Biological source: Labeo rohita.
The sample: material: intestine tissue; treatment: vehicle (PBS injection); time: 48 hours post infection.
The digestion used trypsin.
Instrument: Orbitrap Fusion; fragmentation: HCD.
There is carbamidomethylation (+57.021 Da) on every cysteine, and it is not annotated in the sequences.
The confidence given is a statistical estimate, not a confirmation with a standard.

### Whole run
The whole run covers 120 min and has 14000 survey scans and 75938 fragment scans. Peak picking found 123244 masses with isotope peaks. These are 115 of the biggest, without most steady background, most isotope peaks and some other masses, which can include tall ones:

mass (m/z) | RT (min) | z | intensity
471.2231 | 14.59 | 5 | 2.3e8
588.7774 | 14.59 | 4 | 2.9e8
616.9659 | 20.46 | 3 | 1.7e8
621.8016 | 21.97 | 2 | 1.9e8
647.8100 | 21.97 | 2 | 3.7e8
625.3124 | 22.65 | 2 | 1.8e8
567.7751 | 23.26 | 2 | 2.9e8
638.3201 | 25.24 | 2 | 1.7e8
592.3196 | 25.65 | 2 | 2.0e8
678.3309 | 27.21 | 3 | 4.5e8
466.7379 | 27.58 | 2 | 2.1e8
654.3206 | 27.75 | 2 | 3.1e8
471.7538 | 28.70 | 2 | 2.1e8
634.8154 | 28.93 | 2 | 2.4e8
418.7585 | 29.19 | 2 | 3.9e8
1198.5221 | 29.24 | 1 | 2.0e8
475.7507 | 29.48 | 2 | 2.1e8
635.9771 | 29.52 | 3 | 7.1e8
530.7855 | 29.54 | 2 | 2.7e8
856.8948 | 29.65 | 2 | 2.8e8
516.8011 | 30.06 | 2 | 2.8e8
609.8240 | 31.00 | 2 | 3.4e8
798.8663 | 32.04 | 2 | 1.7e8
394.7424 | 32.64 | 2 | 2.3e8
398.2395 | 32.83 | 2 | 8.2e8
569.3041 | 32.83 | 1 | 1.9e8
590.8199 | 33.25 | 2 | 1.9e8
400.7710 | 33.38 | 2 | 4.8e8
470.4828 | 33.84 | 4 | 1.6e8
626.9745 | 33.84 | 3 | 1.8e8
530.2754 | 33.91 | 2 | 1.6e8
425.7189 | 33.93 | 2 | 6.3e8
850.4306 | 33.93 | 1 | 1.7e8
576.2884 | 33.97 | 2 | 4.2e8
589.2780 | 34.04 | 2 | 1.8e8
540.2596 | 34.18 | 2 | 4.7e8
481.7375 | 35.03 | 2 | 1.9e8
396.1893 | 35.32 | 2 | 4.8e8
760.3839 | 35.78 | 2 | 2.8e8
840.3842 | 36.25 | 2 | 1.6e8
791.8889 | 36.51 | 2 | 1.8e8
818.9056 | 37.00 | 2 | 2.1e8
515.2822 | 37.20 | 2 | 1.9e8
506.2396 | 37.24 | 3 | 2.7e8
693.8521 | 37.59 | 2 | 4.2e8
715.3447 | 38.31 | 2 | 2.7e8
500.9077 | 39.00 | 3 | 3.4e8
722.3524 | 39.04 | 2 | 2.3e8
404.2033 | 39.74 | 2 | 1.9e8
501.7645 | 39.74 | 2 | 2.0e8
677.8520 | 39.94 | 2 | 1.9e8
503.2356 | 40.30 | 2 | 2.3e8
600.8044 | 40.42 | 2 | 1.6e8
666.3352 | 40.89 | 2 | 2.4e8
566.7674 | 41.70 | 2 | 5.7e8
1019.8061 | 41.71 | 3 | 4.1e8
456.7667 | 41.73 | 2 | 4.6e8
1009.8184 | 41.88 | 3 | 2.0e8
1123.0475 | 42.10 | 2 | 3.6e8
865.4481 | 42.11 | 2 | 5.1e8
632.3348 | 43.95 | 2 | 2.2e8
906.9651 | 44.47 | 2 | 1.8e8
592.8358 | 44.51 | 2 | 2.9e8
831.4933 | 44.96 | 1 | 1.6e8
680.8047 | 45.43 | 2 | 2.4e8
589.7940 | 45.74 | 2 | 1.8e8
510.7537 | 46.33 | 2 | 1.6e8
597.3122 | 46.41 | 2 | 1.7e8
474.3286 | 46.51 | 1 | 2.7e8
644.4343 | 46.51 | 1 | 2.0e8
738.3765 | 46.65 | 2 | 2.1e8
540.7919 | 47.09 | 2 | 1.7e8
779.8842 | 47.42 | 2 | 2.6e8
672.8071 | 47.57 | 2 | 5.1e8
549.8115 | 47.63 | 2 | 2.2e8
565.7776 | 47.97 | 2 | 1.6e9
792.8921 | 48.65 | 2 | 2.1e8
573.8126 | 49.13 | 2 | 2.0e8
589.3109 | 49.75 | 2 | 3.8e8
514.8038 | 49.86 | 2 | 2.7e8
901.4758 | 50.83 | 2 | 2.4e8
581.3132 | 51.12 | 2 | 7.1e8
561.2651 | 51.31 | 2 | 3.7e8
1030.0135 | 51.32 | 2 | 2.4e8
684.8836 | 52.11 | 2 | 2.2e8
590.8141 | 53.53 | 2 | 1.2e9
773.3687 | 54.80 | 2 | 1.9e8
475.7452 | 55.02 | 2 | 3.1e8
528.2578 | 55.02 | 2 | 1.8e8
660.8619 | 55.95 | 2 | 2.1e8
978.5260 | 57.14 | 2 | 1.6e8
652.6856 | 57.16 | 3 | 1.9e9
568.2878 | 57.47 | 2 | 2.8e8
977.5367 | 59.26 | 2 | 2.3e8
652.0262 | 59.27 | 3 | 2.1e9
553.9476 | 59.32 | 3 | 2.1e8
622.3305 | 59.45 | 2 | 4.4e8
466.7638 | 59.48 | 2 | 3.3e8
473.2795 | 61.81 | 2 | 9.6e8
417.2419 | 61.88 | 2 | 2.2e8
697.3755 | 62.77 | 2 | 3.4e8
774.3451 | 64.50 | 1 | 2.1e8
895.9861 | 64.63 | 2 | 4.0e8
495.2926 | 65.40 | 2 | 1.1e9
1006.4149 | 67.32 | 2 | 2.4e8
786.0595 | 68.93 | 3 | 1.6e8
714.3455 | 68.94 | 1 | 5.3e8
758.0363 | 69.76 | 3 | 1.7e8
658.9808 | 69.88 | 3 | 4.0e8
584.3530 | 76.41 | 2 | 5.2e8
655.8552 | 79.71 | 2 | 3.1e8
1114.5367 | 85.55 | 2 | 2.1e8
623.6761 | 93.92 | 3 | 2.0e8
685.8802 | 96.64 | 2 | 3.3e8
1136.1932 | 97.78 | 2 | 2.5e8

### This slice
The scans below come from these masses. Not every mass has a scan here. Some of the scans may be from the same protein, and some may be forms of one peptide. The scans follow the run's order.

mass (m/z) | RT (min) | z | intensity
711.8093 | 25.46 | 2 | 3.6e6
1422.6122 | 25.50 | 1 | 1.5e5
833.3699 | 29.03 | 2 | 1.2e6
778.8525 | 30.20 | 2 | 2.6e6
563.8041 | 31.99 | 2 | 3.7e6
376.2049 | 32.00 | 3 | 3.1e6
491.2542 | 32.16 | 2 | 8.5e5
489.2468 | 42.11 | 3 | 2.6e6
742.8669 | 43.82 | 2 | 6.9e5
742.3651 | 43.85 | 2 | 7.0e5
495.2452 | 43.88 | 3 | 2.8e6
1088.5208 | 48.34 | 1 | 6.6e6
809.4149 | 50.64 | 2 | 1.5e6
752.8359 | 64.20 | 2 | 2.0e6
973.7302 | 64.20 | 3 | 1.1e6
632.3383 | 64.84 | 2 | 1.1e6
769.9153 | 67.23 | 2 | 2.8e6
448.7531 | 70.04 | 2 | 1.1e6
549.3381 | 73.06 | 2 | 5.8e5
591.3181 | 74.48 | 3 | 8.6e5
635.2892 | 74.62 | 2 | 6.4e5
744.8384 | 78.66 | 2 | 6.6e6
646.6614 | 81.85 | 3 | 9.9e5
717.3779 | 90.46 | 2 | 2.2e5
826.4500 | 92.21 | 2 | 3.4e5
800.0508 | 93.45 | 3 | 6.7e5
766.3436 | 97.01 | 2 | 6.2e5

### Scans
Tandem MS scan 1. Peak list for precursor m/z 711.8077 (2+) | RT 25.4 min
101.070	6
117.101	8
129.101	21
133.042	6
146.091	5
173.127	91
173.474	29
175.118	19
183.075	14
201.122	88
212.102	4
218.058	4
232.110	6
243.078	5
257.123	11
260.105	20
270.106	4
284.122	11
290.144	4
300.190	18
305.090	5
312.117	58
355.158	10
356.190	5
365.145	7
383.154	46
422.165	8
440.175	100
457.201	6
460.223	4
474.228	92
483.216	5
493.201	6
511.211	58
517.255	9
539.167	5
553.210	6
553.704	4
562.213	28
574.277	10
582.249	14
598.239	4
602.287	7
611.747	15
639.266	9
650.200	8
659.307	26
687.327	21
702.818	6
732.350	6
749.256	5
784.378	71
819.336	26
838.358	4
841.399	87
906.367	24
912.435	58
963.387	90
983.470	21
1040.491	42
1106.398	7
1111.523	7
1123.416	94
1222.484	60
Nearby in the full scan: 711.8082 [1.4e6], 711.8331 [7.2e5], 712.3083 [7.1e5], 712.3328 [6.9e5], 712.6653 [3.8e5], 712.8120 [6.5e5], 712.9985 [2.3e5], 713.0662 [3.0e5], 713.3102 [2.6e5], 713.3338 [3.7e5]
Fragment ions: 175.12 is y1 +R, 290.14 is y2 +D, 474.23 is y4 +PS, 602.29 is y5 +Q, 659.31 is y6 +G, 819.34 is y7 +C, 906.37 is y8 +S, 963.39 is y9 +G, 1123.42 is y10 +C, 562.21 is y10^2, 1222.48 is y11 +V, 611.75 is y11^2, 201.12 is b2 +TV, 300.19 is b3 +V, 460.22 is b4 +C, 457.20 is y4-NH3, 1106.40 is y10-NH3, 553.21 is y10-H2O^2, 553.70 is y10-NH3^2, 173.13 is a2, 218.06 is internal CG, 232.11 is internal VC-CO, 260.11 is internal VC, 305.09 is internal CGS, 101.07 is imm. Q, 133.04 is imm. C(cam)
Rank 1: TVVCGSCGQPSDR
Match confidence: confident, 99%
Source protein: Lamin-A (H4Q32_017489, A0ABQ8LZW0)

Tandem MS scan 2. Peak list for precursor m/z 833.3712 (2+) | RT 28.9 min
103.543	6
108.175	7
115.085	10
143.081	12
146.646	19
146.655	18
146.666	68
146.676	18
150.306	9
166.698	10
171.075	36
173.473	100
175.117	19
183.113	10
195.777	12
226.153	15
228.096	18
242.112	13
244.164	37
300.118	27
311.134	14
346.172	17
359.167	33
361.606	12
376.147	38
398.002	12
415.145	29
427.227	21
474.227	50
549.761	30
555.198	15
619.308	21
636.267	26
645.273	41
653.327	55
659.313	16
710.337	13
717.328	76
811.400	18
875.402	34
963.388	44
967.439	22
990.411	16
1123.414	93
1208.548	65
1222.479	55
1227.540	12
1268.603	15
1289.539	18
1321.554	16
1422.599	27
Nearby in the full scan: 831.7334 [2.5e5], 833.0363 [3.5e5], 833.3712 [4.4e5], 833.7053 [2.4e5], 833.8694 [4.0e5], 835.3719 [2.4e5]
Compared with scan 1, this peptide measures about 243.13 Da heavier. Recurring here: scan 1's y1, y4, y9, y10 and y11.
Fragment ions: 175.12 is y1 +R, 474.23 is y4 +PSD, 963.39 is y9, 1123.41 is y10 +C, 1222.48 is y11 +V, 1321.55 is y12 +V, 1422.60 is y13 +T, 359.17 is y3-H2O, 427.23 is b4-NH3, 990.41 is b9-NH3, 300.12 is internal PSD
Rank 1: SRTVVCGSCGQPSDR
Match confidence: fairly confident, 90%
Source protein: Lamin-A (H4Q32_017489, A0ABQ8LZW0)

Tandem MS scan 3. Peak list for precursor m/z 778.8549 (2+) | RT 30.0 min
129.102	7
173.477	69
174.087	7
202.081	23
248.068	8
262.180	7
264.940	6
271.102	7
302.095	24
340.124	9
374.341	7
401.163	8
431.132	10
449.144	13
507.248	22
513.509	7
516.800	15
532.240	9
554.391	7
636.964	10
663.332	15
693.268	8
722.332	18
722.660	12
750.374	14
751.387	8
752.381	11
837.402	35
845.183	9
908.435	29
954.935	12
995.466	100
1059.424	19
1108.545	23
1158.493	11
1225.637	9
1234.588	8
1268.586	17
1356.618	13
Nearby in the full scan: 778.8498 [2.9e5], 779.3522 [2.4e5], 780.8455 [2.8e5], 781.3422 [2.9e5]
Fragment ions: 507.25 is y5, 663.33 is y7 +GV, 750.37 is y8 +S, 837.40 is y9 +S, 908.44 is y10 +A, 995.47 is y11 +S, 1108.55 is y12 +I, 1268.59 is y13 +C, 202.08 is b2 +NS, 449.14 is b4 +SC, 271.10 is b3-H2O, 431.13 is b4-H2O, 174.09 is a2, 248.07 is internal SC
Rank 1: NSSCISASSGVSSASR
Match confidence: confident, 99%
Source protein: Lamin-A (H4Q32_017489, A0ABQ8LZW0)

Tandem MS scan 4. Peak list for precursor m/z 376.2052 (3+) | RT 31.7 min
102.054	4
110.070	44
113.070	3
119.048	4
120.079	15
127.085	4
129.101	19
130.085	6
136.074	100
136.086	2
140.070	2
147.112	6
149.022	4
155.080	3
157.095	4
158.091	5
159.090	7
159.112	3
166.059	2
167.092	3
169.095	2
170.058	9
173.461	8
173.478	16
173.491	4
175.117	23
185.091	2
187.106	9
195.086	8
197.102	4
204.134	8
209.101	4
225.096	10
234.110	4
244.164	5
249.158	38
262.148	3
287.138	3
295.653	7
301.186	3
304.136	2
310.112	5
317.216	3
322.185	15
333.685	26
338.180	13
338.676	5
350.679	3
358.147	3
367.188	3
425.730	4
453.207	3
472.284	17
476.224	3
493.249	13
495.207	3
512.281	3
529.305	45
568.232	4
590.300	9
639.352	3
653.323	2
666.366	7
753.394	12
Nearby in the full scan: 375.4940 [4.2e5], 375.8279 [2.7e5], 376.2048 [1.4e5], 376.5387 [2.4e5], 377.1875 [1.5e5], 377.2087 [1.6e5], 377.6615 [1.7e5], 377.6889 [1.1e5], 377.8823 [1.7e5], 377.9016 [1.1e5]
Fragment ions: 175.12 is y1 +R, 262.15 is y2 +S, 472.28 is y4 +PL, 529.31 is y5 +G, 666.37 is y6 +H, 333.69 is y6^2, 753.39 is y7 +S, 425.73 is y8^2 +P, 158.09 is y1-NH3, 512.28 is y5-NH3, 249.16 is a2, 127.09 is internal GP-CO, 155.08 is internal GP, 157.10 is internal PS-CO, 167.09 is internal HG-CO, 185.09 is internal PS, 195.09 is internal HG, 197.10 is internal SH-CO, 225.10 is internal SH, 476.22 is internal PSHGP, 110.07 is imm. H, 136.07 is imm. Y
Rank 1: YIPSHGPLSR
Match confidence: confident, 99%
Source protein: 60S ribosomal l10 (ROHU_022968, A0A498L8B5)

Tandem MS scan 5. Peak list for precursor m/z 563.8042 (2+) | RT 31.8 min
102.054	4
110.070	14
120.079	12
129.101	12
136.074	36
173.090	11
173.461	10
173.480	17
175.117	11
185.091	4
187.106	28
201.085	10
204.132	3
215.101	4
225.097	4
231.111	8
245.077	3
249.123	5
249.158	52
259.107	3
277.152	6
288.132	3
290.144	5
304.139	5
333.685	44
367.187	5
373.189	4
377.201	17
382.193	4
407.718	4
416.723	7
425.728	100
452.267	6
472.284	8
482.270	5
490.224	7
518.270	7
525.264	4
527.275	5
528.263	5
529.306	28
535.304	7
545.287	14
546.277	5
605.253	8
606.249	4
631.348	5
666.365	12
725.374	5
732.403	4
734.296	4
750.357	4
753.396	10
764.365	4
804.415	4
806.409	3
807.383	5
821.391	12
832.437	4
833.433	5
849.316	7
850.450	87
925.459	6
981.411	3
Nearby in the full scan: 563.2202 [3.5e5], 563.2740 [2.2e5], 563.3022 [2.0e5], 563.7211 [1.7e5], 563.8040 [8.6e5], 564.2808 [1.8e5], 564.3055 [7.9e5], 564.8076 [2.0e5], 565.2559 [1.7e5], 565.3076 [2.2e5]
Same neutral mass as scan 4, in a different charge state and at about the same time. Recurring here: that scan's y1, y4, y5, y6, y6^2, y7 and y8^2.
Fragment ions: 175.12 is y1 +R, 472.28 is y4 +PLS, 529.31 is y5 +G, 666.37 is y6 +H, 333.69 is y6^2, 753.40 is y7 +S, 377.20 is y7^2, 850.45 is y8 +P, 425.73 is y8^2, 482.27 is y9^2 +I, 277.15 is b2 +YI, 832.44 is y8-H2O, 416.72 is y8-H2O^2, 249.16 is a2, 185.09 is internal PS, 225.10 is internal SH, 110.07 is imm. H, 136.07 is imm. Y
Rank 1: YIPSHGPLSR
Match confidence: confident, 99%
Source protein: 60S ribosomal l10 (ROHU_022968, A0A498L8B5)

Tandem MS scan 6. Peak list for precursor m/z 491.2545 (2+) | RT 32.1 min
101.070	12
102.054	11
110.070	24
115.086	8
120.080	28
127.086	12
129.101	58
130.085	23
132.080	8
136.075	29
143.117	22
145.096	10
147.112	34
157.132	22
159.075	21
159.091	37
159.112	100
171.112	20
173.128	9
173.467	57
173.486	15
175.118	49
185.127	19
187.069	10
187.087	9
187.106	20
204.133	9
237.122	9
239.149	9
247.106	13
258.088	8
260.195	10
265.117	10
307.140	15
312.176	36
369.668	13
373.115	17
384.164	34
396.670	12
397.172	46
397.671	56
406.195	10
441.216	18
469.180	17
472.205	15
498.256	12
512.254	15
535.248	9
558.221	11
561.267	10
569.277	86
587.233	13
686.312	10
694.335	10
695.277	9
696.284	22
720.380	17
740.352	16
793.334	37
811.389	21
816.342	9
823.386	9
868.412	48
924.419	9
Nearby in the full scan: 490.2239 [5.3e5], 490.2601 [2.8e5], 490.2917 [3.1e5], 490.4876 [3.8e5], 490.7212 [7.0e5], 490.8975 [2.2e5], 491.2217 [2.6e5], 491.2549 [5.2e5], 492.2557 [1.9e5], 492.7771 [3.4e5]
Fragment ions: 175.12 is y1 +R, 312.18 is y2 +H, 811.39 is y6, 406.20 is y6^2, 868.41 is y7 +G, 171.11 is b2 +LG, 143.12 is a2, 101.07 is imm. Q, 110.07 is imm. H, 120.08 is imm. F
Rank 1: LGSQHFHR
Match confidence: doubtful, 35%
Next best: anything else - leaning, 65%
Source protein: hyaluronoglucosaminidase (ROHU_021390, A0A498MXV0), if the peptide is right

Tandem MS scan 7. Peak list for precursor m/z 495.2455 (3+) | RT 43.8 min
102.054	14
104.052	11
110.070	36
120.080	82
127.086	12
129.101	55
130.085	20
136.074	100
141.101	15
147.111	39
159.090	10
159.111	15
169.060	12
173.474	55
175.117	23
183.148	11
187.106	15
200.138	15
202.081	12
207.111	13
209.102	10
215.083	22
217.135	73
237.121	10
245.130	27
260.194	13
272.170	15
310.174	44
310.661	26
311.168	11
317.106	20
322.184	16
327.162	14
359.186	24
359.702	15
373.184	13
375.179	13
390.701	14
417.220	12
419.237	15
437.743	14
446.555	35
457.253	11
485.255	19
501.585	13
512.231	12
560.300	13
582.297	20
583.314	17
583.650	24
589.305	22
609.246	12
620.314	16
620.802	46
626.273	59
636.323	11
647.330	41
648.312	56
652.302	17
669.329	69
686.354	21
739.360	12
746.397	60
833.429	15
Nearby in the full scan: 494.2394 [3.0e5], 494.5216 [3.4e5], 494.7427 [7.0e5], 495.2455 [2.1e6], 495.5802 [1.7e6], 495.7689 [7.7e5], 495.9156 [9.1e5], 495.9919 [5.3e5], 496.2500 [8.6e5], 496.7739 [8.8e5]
Fragment ions: 147.11 is y1 +K, 310.17 is y2 +Y, 512.23 is y4 +SD, 626.27 is y5 +N, 739.36 is y6 +I, 322.18 is b3 +LAH, 648.31 is b5 +YY, 373.18 is b6^2 +P, 129.10 is y1-H2O, 130.09 is y1-NH3, 609.25 is y5-NH3, 620.31 is a5, 317.11 is internal NSD, 110.07 is imm. H, 136.07 is imm. Y
Rank 1: LAHYYPINSDYK
Match confidence: confident, 99%
Source protein: Anion exchange protein (ROHU_010127, A0A498M442)

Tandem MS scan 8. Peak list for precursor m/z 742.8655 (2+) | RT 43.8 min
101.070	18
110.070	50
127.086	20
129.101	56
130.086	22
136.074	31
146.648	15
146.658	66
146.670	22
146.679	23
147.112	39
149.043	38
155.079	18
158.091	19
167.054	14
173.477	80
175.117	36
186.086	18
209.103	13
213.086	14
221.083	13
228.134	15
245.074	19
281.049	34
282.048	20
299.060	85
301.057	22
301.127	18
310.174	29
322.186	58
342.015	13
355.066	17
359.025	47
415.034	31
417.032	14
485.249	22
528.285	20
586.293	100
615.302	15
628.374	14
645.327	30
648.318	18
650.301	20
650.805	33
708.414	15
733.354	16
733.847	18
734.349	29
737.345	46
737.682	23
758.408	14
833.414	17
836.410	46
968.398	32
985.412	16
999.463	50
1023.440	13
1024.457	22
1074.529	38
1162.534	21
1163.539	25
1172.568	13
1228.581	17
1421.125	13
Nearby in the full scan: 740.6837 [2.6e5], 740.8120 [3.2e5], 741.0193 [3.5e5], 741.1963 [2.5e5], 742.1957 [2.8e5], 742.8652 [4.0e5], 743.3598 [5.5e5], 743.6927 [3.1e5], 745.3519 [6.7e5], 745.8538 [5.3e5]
Fragment ions: 147.11 is y1 +K, 310.17 is y2 +Y, 836.41 is y7, 1162.53 is y9 +YY, 650.30 is y10^2 +H, 322.19 is b3 +LAH, 485.25 is b4 +Y, 129.10 is y1-H2O, 130.09 is y1-NH3, 733.35 is prec-H2O^2, 733.85 is prec-NH3^2, 110.07 is imm. H, 136.07 is imm. Y, 650.81 is y10^2 isotope, 734.35 is prec-NH3^2 isotope, 1163.54 is y9 isotope
Rank 1: LAHYYPINSDYK at M+1
Match confidence: confident, 99%
Source protein: Anion exchange protein (ROHU_010127, A0A498M442)

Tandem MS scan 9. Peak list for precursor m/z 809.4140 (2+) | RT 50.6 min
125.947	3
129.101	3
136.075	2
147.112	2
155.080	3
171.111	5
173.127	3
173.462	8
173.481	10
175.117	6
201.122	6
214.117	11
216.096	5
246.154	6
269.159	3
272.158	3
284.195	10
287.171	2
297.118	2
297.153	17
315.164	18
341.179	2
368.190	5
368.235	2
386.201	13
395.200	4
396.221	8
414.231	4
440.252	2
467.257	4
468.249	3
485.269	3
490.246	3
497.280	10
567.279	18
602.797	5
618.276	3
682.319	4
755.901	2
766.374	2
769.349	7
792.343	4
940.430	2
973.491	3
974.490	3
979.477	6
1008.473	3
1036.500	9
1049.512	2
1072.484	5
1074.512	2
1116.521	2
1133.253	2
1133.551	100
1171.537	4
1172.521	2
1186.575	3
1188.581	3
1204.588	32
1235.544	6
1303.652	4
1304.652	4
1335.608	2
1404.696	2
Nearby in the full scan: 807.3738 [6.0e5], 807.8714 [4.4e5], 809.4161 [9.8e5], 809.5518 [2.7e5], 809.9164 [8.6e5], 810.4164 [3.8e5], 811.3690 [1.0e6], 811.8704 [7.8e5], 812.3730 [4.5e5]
Fragment ions: 175.12 is y1 +R, 395.20 is y3 +GY, 769.35 is y7, 979.48 is y9 +PI, 490.25 is y9^2, 1036.50 is y10 +G, 1133.55 is y11 +P, 567.28 is y11^2, 1204.59 is y12 +A, 602.80 is y12^2, 1303.65 is y13 +V, 1404.70 is y14 +T, 214.12 is b2 +VN, 315.16 is b3 +T, 414.23 is b4 +V, 485.27 is b5 +A, 1116.52 is y11-NH3, 1186.58 is y12-H2O, 297.15 is b3-H2O, 396.22 is b4-H2O, 467.26 is b5-H2O, 287.17 is a3, 155.08 is internal PG, 171.11 is internal VA, 173.13 is internal TV-CO, 201.12 is internal TV, 216.10 is internal NT, 272.16 is internal TVA, 386.20 is internal NTVA, 136.08 is imm. Y, 1304.65 is y13 isotope
Rank 1: VNTVAPGPISGTEGYR
Match confidence: confident, 99%
Source protein: Peroxisomal 2,4-dienoyl-CoA reductase [(3E)-enoyl-CoA-producing] (ROHU_006900, A0A498MPU1)

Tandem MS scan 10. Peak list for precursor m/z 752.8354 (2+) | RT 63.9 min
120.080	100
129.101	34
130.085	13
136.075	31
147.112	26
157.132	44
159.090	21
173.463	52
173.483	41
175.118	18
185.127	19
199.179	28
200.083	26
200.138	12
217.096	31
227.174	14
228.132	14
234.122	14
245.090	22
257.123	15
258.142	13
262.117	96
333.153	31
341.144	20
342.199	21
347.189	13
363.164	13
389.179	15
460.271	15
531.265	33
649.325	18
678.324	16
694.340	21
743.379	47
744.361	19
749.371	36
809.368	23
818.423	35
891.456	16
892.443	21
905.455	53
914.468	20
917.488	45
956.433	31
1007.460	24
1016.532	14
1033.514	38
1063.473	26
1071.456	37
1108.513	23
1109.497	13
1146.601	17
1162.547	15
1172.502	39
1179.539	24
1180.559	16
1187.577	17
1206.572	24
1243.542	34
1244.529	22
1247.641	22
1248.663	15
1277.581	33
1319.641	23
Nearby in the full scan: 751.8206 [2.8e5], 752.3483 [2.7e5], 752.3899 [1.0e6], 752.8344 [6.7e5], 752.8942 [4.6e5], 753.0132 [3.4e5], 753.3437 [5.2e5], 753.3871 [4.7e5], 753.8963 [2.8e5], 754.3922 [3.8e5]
Fragment ions: 147.11 is y1 +K, 347.19 is y3 +AE, 460.27 is y4 +L, 694.34 is y6 +SM[Oxidation], 809.37 is y7 +D, 956.43 is y8 +F, 1071.46 is y9 +D, 1172.50 is y10 +T, 1243.54 is y11 +A, 262.12 is b2 +FN, 333.15 is b3 +A, 129.10 is y1-H2O, 130.09 is y1-NH3, 258.14 is y2-H2O, 1007.46 is y9-CH4SO, 1108.51 is y10-CH4SO, 1179.54 is y11-CH4SO, 245.09 is b2-NH3, 234.12 is a2, 120.08 is imm. F
Rank 1: FNATDFDSM[Oxidation]LAEK
Match confidence: confident, 99%
Source protein: 60S ribosomal l10 (ROHU_022968, A0A498L8B5)

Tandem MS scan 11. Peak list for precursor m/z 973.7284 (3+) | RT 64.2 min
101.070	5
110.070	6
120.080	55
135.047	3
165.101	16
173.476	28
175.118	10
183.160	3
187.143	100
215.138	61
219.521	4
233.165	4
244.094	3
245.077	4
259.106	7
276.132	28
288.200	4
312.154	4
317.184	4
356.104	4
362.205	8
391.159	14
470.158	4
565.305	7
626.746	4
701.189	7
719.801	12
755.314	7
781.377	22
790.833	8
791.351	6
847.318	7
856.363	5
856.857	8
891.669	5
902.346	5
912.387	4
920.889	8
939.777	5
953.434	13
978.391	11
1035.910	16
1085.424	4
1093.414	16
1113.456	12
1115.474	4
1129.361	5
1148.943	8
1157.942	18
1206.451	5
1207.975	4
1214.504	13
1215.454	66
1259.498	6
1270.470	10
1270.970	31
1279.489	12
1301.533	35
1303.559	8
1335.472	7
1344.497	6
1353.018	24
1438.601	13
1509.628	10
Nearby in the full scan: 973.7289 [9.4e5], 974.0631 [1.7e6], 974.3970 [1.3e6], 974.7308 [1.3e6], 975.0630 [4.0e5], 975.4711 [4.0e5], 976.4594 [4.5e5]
Fragment ions: 175.12 is y1 +R, 288.20 is y2 +L, 565.31 is y4 +YN, 781.38 is y6 +SE, 953.43 is y8 +GD, 1113.46 is y9 +C, 1214.50 is y10 +T, 1301.53 is y11 +S, 1438.60 is y12 +H, 719.80 is y12^2, 1509.63 is y13 +A, 755.31 is y13^2, 790.83 is y14^2 +A, 856.36 is y15^2 +M, 920.89 is y16^2 +E, 978.39 is y17^2 +D, 1035.91 is y18^2 +D, 1093.41 is y19^2 +D, 1157.94 is y20^2 +E, 1215.45 is y21^2 +D, 1279.49 is y22^2 +Q, 1353.02 is y23^2 +F, 902.35 is y23^3, 215.14 is b2 +TL, 362.21 is b3 +F, 1148.94 is y20-H2O^2, 1206.45 is y21-H2O^2, 1270.47 is y22-H2O^2, 1270.97 is y22-NH3^2, 1344.50 is y23-NH3^2, 187.14 is a2, 245.08 is internal DE, 276.13 is internal FQ, 391.16 is internal FQD, 101.07 is imm. Q, 110.07 is imm. H, 120.08 is imm. F
Rank 1: TLFQDEDDDEMAAHSTCGDSEYNLR
Match confidence: confident, 99%
Source protein: Lamin-A (H4Q32_017489, A0ABQ8LZW0)

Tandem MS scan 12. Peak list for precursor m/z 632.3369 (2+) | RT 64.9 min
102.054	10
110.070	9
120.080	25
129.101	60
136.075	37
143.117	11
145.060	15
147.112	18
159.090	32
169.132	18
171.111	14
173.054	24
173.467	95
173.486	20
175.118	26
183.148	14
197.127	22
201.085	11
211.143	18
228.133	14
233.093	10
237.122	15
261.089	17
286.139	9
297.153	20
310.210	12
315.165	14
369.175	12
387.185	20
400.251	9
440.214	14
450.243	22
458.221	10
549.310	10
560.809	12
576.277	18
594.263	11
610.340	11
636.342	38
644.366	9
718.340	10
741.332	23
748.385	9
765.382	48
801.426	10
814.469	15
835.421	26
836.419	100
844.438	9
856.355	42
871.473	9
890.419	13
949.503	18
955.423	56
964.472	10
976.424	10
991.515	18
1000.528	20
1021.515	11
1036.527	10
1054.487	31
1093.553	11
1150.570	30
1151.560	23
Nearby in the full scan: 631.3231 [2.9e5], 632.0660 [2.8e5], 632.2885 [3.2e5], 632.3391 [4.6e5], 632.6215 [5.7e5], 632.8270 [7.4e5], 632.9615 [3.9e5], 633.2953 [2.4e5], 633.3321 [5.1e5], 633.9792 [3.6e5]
Fragment ions: 175.12 is y1 +R, 450.24 is y4 +GAF, 549.31 is y5 +V, 636.34 is y6 +S, 765.38 is y7 +E, 836.42 is y8 +A, 949.50 is y9 +L, 1036.53 is y10 +S, 1093.55 is y11 +G, 1150.57 is y12 +G, 171.11 is b2 +LG, 228.13 is b3 +G, 315.17 is b4 +S, 297.15 is b4-H2O, 143.12 is a2, 387.19 is internal AESV, 102.05 is imm. E, 120.08 is imm. F
Rank 1: LGGSLAESVGAFR
Match confidence: confident, 99%
Source protein: Peroxisomal 2,4-dienoyl-CoA reductase [(3E)-enoyl-CoA-producing] (ROHU_006900, A0A498MPU1)

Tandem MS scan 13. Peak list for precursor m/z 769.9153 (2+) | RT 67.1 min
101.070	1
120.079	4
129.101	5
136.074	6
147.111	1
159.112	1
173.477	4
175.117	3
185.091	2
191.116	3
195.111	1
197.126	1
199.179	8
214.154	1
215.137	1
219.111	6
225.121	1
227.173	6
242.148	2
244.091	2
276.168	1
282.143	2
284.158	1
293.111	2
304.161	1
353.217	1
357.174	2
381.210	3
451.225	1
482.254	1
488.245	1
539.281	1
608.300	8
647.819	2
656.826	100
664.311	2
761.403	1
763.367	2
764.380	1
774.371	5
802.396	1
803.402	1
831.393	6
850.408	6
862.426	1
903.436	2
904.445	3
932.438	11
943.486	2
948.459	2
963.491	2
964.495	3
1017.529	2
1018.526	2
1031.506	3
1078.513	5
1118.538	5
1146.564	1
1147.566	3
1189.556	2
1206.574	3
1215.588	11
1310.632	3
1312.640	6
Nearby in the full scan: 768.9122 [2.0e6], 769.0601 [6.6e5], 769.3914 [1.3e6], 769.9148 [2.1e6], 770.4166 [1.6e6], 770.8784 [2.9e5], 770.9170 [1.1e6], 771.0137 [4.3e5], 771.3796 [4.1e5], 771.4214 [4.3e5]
Fragment ions: 175.12 is y1 +R, 304.16 is y2 +E, 451.23 is y3 +F, 774.37 is y6 +PPE, 831.39 is y7 +G, 932.44 is y8 +T, 1031.51 is y9 +V, 1118.54 is y10 +S, 1215.59 is y11 +P, 608.30 is y11^2, 1312.64 is y12 +P, 656.83 is y12^2, 227.17 is b2 +IL, 647.82 is y12-H2O^2, 199.18 is a2, 185.09 is internal PS, 195.11 is internal PP, 282.14 is internal PPS, 284.16 is internal PSV, 381.21 is internal PPSV, 482.25 is internal PPSVT, 539.28 is internal PPSVTG, 120.08 is imm. F
Rank 1: ILPPSVTGPPEFER
Match confidence: confident, 99%
Source protein: Microsomal glutathione S-transferase 2 (H4Q32_021030, A0ABQ8M268)

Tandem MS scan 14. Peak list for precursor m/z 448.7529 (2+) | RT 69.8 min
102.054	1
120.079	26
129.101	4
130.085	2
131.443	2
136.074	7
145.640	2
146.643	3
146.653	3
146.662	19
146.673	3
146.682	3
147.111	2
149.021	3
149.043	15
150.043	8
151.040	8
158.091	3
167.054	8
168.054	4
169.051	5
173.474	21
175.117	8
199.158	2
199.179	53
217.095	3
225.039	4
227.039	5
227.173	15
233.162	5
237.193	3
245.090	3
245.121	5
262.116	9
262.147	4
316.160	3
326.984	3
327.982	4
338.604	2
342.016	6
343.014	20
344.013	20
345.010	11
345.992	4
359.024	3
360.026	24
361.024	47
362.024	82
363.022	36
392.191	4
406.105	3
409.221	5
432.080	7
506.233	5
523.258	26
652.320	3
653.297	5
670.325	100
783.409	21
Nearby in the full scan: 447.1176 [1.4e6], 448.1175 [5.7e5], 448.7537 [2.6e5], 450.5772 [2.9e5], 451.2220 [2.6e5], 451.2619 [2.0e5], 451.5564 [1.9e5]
Fragment ions: 175.12 is y1 +R, 262.15 is y2 +S, 523.26 is y4 +NF, 670.33 is y5 +F, 783.41 is y6 +L, 227.17 is b2 +LL, 158.09 is y1-NH3, 245.12 is y2-NH3, 392.19 is y3-NH3, 506.23 is y4-NH3, 652.32 is y5-H2O, 653.30 is y5-NH3, 199.18 is a2, 120.08 is imm. F
Rank 1: LLFNFSR
Match confidence: confident, 99%
Source protein: Anion exchange protein (ROHU_010127, A0A498M442)

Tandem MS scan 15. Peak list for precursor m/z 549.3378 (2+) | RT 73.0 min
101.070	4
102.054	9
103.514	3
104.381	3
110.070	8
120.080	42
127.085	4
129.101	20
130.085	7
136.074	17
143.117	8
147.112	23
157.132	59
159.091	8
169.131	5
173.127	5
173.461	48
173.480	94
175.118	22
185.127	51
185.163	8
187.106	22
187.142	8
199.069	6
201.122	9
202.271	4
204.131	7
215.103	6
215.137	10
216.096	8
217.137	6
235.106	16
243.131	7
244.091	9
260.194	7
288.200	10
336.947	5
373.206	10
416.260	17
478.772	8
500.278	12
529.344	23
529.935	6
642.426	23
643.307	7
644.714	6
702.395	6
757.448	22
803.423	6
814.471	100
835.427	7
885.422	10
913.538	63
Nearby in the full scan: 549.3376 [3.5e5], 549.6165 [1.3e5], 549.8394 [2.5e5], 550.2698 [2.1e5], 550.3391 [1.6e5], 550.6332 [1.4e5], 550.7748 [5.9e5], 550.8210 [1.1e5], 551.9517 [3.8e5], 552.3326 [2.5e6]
Fragment ions: 175.12 is y1 +R, 288.20 is y2 +I, 416.26 is y3 +Q, 529.34 is y4 +I, 642.43 is y5 +I, 757.45 is y6 +D, 814.47 is y7 +G, 913.54 is y8 +V, 185.13 is b2 +AL, 157.13 is a2, 101.07 is imm. Q
Rank 1: ALVGDIIQIR
Match confidence: confident, 99%
Source protein: Dedicator of cytokinesis 2 (ROHU_019302, A0A498N213)

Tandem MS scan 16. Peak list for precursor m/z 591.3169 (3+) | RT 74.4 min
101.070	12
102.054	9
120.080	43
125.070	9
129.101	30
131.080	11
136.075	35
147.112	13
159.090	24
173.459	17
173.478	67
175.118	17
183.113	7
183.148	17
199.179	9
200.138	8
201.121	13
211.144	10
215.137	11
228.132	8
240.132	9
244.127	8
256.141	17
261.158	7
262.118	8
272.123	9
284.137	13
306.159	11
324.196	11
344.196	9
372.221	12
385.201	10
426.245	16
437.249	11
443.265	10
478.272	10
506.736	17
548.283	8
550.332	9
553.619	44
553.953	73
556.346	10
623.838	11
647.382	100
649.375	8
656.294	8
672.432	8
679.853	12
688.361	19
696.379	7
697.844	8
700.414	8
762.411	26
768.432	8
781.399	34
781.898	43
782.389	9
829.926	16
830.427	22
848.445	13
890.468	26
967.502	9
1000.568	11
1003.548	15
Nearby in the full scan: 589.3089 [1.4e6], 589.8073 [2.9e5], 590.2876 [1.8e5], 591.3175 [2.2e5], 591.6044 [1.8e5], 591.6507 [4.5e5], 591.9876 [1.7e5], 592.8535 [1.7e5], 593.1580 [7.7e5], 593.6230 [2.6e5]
Fragment ions: 175.12 is y1 +R, 437.25 is y3 +YV, 550.33 is y4 +L, 647.38 is y5 +P, 324.20 is y5^2, 762.41 is y6 +D, 890.47 is y7 +Q, 1003.55 is y8 +L, 623.84 is y10^2 +DK, 688.36 is y11^2 +E, 781.40 is y12^2 +W, 829.93 is y13^2 +P, 553.62 is y13^3, 211.14 is b2 +LP, 385.20 is b6^2, 679.85 is y11-NH3^2, 183.15 is a2, 101.07 is imm. Q, 102.05 is imm. E, 136.08 is imm. Y, 159.09 is imm. W, 553.95 is y13^3 isotope, 781.90 is y12^2 isotope, 830.43 is y13^2 isotope
Rank 1: LPWEDKLQDPLYVR
Match confidence: confident, 99%
Source protein: non-specific serine/threonine protein kinase (H4Q32_010917, A0ABQ8LW90)

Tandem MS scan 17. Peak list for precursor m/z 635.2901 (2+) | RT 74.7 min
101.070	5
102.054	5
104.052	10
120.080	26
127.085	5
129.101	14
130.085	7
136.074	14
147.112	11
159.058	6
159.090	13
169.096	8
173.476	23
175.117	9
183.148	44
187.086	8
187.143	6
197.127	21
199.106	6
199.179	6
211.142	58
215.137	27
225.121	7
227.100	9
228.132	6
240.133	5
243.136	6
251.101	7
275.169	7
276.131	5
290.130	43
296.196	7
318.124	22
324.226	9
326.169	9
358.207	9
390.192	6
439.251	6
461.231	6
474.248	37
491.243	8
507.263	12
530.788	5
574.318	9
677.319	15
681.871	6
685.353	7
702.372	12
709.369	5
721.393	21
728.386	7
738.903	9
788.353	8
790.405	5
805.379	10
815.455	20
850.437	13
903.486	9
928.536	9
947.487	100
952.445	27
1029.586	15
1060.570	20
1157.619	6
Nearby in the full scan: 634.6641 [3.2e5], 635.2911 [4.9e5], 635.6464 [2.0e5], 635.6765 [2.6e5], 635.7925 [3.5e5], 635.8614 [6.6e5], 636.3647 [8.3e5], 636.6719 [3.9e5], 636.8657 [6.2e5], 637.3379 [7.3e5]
Fragment ions: 147.11 is y1 +K, 275.17 is y2 +Q, 491.24 is y4 +SE, 677.32 is y5 +W, 805.38 is y6 +Q, 952.45 is y7 +F, 318.12 is b2 +MW, 129.10 is y1-H2O, 130.09 is y1-NH3, 788.35 is y6-NH3, 290.13 is a2, 101.07 is imm. Q, 102.05 is imm. E, 104.05 is imm. M, 120.08 is imm. F, 159.09 is imm. W
Rank 1: MWFQWSEQK
Match confidence: confident, 99%
Source protein: Surfeit locus 4 (ROHU_023329, A0A498MQH3)
Probably mixed in: LPLPETIGGFAR [z=2] - 175.12 is y1, 211.14 is b2, 324.23 is b3, 507.26 is y5, 721.39 is y7, 850.44 is y8, 947.49 is y9, 1060.57 is y10, 1157.62 is y11

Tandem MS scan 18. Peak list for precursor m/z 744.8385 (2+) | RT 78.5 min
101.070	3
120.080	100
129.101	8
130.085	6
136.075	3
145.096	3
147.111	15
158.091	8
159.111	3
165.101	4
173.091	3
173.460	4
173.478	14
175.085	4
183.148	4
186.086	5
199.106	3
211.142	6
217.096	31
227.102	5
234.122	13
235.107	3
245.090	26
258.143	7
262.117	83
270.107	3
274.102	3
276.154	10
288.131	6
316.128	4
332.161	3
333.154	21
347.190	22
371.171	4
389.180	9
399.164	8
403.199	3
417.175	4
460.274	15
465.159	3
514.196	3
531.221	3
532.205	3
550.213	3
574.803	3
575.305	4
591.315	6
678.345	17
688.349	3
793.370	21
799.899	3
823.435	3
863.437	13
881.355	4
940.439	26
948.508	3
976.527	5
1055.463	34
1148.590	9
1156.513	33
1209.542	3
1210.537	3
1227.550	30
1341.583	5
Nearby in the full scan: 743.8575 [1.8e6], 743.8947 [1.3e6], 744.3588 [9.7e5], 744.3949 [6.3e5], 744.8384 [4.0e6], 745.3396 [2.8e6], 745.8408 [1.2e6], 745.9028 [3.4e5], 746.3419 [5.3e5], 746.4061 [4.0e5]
Against scan 10, the neutral mass is about 15.99 Da lighter. Recurring here: scan 10's b2, b3, y1, y3 and y4. Shifted by that mass: that scan's y6 to 678.35, y7 to 793.37, y8 to 940.44, y9 to 1055.46, y10 to 1156.51.
Fragment ions: 147.11 is y1 +K, 276.15 is y2 +E, 347.19 is y3 +A, 460.27 is y4 +L, 591.32 is y5 +M, 678.35 is y6 +S, 793.37 is y7 +D, 940.44 is y8 +F, 1055.46 is y9 +D, 1156.51 is y10 +T, 1227.55 is y11 +A, 1341.58 is y12 +N, 262.12 is b2 +FN, 333.15 is b3 +A, 129.10 is y1-H2O, 130.09 is y1-NH3, 258.14 is y2-H2O, 1209.54 is y11-H2O, 245.09 is b2-NH3, 316.13 is b3-NH3, 417.18 is b4-NH3, 531.22 is b5-H2O, 532.21 is b5-NH3, 234.12 is a2, 145.10 is internal AT-CO, 158.09 is internal NA-CO, 173.09 is internal AT, 186.09 is internal NA, 332.16 is internal SML, 403.20 is internal SMLA, 465.16 is internal DFDS, 120.08 is imm. F, 1210.54 is y11-H2O isotope
Rank 1: FNATDFDSMLAEK
Match confidence: confident, 99%
Source protein: 60S ribosomal l10 (ROHU_022968, A0A498L8B5)

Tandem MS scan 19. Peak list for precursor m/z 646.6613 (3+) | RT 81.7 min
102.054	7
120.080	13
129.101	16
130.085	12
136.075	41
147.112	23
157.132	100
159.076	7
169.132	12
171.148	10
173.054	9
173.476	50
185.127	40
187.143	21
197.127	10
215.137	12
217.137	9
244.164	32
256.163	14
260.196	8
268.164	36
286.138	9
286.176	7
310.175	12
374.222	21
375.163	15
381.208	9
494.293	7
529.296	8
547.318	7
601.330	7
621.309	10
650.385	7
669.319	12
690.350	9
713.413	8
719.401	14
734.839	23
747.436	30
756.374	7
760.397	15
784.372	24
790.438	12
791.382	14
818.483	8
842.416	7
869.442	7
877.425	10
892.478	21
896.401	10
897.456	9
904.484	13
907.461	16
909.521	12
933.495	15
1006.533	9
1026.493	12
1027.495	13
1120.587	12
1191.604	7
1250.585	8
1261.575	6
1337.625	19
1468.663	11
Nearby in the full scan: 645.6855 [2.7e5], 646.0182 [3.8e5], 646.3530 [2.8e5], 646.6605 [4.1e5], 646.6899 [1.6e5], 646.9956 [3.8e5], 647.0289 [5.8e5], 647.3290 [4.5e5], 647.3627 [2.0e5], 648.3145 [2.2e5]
Fragment ions: 147.11 is y1 +K, 310.18 is y2 +Y, 381.21 is y3 +A, 494.29 is y4 +I, 760.40 is y6 +HE, 907.46 is y7 +F, 1006.53 is y8 +V, 1250.59 is y10 +DE, 1337.63 is y11 +S, 669.32 is y11^2, 1468.66 is y12 +M, 734.84 is y12^2, 791.38 is y13^2 +L, 877.43 is y15^2 +AT, 185.13 is b2 +AI, 256.16 is b3 +A, 601.33 is b6 +TLM, 129.10 is y1-H2O, 130.09 is y1-NH3, 157.13 is a2, 187.14 is internal TL-CO, 197.13 is internal TL-H2O, 215.14 is internal TL, 268.16 is internal IAT-H2O, 286.18 is internal IAT, 102.05 is imm. E, 120.08 is imm. F, 136.08 is imm. Y
Rank 1: AIATLMSDEVFHEIAYK
Match confidence: confident, 99%
Source protein: Anion exchange protein (ROHU_010127, A0A498M442)

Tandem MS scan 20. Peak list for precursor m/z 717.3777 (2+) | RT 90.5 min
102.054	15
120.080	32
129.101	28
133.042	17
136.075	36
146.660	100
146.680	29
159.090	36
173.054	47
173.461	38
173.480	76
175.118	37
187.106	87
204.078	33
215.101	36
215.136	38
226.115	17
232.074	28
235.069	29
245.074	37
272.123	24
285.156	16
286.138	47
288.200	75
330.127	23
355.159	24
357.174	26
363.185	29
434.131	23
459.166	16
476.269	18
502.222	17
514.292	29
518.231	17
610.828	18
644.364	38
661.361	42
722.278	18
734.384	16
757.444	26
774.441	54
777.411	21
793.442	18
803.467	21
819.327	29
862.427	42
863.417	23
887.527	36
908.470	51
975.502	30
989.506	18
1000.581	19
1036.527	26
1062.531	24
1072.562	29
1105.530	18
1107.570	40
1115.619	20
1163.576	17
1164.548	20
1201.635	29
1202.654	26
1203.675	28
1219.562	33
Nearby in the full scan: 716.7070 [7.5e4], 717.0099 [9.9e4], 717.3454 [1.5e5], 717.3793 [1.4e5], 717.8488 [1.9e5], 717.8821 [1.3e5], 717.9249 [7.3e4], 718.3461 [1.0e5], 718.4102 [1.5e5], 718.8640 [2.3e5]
Fragment ions: 175.12 is y1 +R, 288.20 is y2 +L, 514.29 is y4 +PE, 661.36 is y5 +F, 774.44 is y6 +I, 887.53 is y7 +L, 1115.62 is y9 +DL, 1202.65 is y10 +S, 232.07 is b2 +CA, 434.13 is b4 +SD, 133.04 is a1, 204.08 is a2, 102.05 is imm. E, 120.08 is imm. F
Rank 1: CASDLLIFPELR
Match confidence: confident, 99%
Source protein: Interferon-induced GTP-binding-like protein (ROHU_025918, A0A498MHV8)
Probably mixed in: DVDEIEAWISEK [z=2] - 215.10 is b2, 330.13 is b3, 363.19 is y3, 459.17 is b4, 476.27 is y4, 862.43 is y7, 975.50 is y8

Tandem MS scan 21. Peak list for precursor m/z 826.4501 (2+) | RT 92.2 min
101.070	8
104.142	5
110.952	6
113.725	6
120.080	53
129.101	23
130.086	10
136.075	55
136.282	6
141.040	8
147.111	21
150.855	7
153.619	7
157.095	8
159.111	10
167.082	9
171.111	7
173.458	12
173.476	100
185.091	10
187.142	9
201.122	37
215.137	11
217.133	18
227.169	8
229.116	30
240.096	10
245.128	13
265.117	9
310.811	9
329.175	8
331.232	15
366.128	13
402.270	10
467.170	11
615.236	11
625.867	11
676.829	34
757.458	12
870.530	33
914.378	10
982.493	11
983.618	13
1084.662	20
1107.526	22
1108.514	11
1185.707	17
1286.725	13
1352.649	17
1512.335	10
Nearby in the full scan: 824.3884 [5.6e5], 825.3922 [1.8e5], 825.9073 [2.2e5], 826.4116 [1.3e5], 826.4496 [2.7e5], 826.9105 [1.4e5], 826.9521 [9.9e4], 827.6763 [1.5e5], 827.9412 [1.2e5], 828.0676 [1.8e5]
Fragment ions: 147.11 is y1 +K, 331.23 is y3 +AL, 402.27 is y4 +A, 757.46 is y7 +QQV, 870.53 is y8 +L, 983.62 is y9 +L, 1084.66 is y10 +T, 1185.71 is y11 +T, 366.13 is b3 +SDY, 467.17 is b4 +T, 129.10 is y1-H2O, 130.09 is y1-NH3, 101.07 is imm. Q, 136.08 is imm. Y
Rank 1: SDYTTTLLQQVAALK
Match confidence: confident, 99%
Source protein: Dedicator of cytokinesis 2 (ROHU_019302, A0A498N213)

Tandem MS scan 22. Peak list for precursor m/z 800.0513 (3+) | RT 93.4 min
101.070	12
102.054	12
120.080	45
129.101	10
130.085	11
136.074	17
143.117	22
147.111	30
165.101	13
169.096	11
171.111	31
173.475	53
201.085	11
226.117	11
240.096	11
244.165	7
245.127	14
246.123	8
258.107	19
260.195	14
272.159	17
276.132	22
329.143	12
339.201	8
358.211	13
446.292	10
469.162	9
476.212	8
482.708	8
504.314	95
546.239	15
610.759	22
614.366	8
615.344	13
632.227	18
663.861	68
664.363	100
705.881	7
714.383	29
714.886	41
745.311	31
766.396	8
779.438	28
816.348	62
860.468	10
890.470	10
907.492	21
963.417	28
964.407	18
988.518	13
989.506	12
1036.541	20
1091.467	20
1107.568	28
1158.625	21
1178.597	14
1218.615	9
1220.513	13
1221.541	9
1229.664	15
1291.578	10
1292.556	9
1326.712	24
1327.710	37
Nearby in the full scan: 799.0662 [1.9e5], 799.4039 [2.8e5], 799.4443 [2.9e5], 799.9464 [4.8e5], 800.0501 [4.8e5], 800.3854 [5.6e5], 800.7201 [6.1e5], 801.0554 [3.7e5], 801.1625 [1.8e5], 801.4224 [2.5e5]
Fragment ions: 147.11 is y1 +K, 260.20 is y2 +I, 504.31 is y4 +PF, 779.44 is y6 +FQ, 907.49 is y7 +Q, 1036.54 is y8 +E, 1107.57 is y9 +A, 1178.60 is y10 +A, 469.16 is b4, 632.23 is b5 +Y, 745.31 is b6 +L, 816.35 is b7 +A, 963.42 is b8 +F, 1091.47 is b9 +Q, 546.24 is b9^2, 1220.51 is b10 +E, 610.76 is b10^2, 129.10 is y1-H2O, 130.09 is y1-NH3, 615.34 is y5-NH3, 890.47 is y7-NH3, 201.09 is internal EA, 226.12 is internal QP, 240.10 is internal QE-H2O, 245.13 is internal PF, 258.11 is internal QE, 276.13 is internal FQ, 329.14 is internal QEA, 358.21 is internal PFI, 476.21 is internal AFQE, 101.07 is imm. Q, 102.05 is imm. E, 120.08 is imm. F, 136.07 is imm. Y
Rank 1: DSEHYLAFQEAAEQFQPFIK
Match confidence: confident, 99%
Source protein: Calsequestrin (H4Q32_027474, A0ABQ8L5R6)

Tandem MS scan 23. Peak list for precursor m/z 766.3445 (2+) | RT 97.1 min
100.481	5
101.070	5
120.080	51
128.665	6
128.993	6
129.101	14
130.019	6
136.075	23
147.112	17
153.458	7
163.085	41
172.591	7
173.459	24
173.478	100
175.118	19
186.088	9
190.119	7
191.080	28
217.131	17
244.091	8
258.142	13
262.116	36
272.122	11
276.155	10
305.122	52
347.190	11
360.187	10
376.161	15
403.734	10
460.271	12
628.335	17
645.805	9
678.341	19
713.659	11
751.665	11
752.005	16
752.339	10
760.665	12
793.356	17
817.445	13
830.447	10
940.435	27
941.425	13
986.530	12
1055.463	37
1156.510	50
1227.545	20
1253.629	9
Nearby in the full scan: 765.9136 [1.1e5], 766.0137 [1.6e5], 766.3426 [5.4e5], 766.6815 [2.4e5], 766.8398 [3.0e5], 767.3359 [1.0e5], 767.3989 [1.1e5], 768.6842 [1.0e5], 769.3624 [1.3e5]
Compared with scan 18, the neutral mass is about 43.01 Da heavier. Recurring here: scan 18's y2, y3, y4, y6, y8, y9, y10 and y11. Moved by the same mass: that scan's b2 to 305.12, b3 to 376.16.
Fragment ions: 147.11 is y1 +K, 276.16 is y2 +E, 347.19 is y3 +A, 460.27 is y4 +L, 678.34 is y6 +SM, 940.44 is y8 +FD, 1055.46 is y9 +D, 1156.51 is y10 +T, 1227.55 is y11 +A, 191.08 is b1 +[Carbamyl]-F, 305.12 is b2 +N, 376.16 is b3 +A, 129.10 is y1-H2O, 258.14 is y2-H2O, 163.09 is a1, 186.09 is internal NA, 120.08 is imm. F
Rank 1: [Carbamyl]-FNATDFDSMLAEK
Match confidence: fairly confident, 90%
Source protein: 60S ribosomal l10 (ROHU_022968, A0A498L8B5)

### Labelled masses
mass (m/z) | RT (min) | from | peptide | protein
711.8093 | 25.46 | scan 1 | TVVCGSCGQPSDR | Lamin-A (A0ABQ8LZW0)
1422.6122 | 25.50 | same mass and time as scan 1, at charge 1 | TVVCGSCGQPSDR | Lamin-A (A0ABQ8LZW0)
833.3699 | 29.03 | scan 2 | SRTVVCGSCGQPSDR | Lamin-A (A0ABQ8LZW0)
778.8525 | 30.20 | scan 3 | NSSCISASSGVSSASR | Lamin-A (A0ABQ8LZW0)
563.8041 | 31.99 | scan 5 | YIPSHGPLSR | 60S ribosomal l10 (A0A498L8B5)
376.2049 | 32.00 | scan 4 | YIPSHGPLSR | 60S ribosomal l10 (A0A498L8B5)
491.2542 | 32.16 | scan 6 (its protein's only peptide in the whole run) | LGSQHFHR (only a guess) | hyaluronoglucosaminidase (A0A498MXV0), if the peptide is right (rests on one peptide)
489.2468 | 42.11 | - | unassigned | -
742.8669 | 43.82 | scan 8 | LAHYYPINSDYK at M+1 | Anion exchange protein (A0A498M442)
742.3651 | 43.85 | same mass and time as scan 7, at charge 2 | LAHYYPINSDYK | Anion exchange protein (A0A498M442)
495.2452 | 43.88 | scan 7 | LAHYYPINSDYK | Anion exchange protein (A0A498M442)
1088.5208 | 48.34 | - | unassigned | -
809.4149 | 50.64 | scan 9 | VNTVAPGPISGTEGYR | Peroxisomal 2,4-dienoyl-CoA reductase [(3E)-enoyl-CoA-producing] (A0A498MPU1)
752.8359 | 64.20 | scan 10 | FNATDFDSM[Oxidation]LAEK | 60S ribosomal l10 (A0A498L8B5)
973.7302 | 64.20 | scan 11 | TLFQDEDDDEMAAHSTCGDSEYNLR | Lamin-A (A0ABQ8LZW0)
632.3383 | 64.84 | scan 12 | LGGSLAESVGAFR | Peroxisomal 2,4-dienoyl-CoA reductase [(3E)-enoyl-CoA-producing] (A0A498MPU1)
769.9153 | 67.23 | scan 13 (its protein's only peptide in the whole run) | ILPPSVTGPPEFER | Microsomal glutathione S-transferase 2 (A0ABQ8M268) (rests on one peptide)
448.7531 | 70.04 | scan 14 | LLFNFSR | Anion exchange protein (A0A498M442)
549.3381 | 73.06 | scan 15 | ALVGDIIQIR | Dedicator of cytokinesis 2 (A0A498N213)
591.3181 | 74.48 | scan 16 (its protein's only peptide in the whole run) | LPWEDKLQDPLYVR | non-specific serine/threonine protein kinase (A0ABQ8LW90) (rests on one peptide)
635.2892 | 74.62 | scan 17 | MWFQWSEQK | Surfeit locus 4 (A0A498MQH3)
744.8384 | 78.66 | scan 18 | FNATDFDSMLAEK | 60S ribosomal l10 (A0A498L8B5)
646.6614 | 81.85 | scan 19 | AIATLMSDEVFHEIAYK | Anion exchange protein (A0A498M442)
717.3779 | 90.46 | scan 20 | CASDLLIFPELR | Interferon-induced GTP-binding-like protein (A0A498MHV8)
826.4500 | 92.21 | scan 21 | SDYTTTLLQQVAALK | Dedicator of cytokinesis 2 (A0A498N213)
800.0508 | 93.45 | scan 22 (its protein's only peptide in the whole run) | DSEHYLAFQEAAEQFQPFIK | Calsequestrin (A0ABQ8L5R6) (rests on one peptide)
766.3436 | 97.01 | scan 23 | [Carbamyl]-FNATDFDSMLAEK | 60S ribosomal l10 (A0A498L8B5)

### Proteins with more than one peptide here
- Scans 1, 2, 3 and 11: 4 peptides of Lamin-A (H4Q32_017489, A0ABQ8LZW0). These scans cover residues 430-485 of its 494 residues.
- Scans 4, 5, 10, 18 and 23: 2 peptides of 60S ribosomal l10 (ROHU_022968, A0A498L8B5). These scans cover residues 192-204 and 215-224 of its 231 residues.
- Scans 7, 8, 14 and 19: 3 peptides of Anion exchange protein (ROHU_010127, A0A498M442). These scans cover residues 324-340, 519-525 and 588-599 of its 1019 residues.
- Scans 9 and 12: 2 peptides of Peroxisomal 2,4-dienoyl-CoA reductase [(3E)-enoyl-CoA-producing] (ROHU_006900, A0A498MPU1). These scans cover residues 210-225 and 227-239 of its 300 residues.
- Scans 15 and 21: 2 peptides of Dedicator of cytokinesis 2 (ROHU_019302, A0A498N213). These scans cover residues 358-367 and 687-701 of its 852 residues.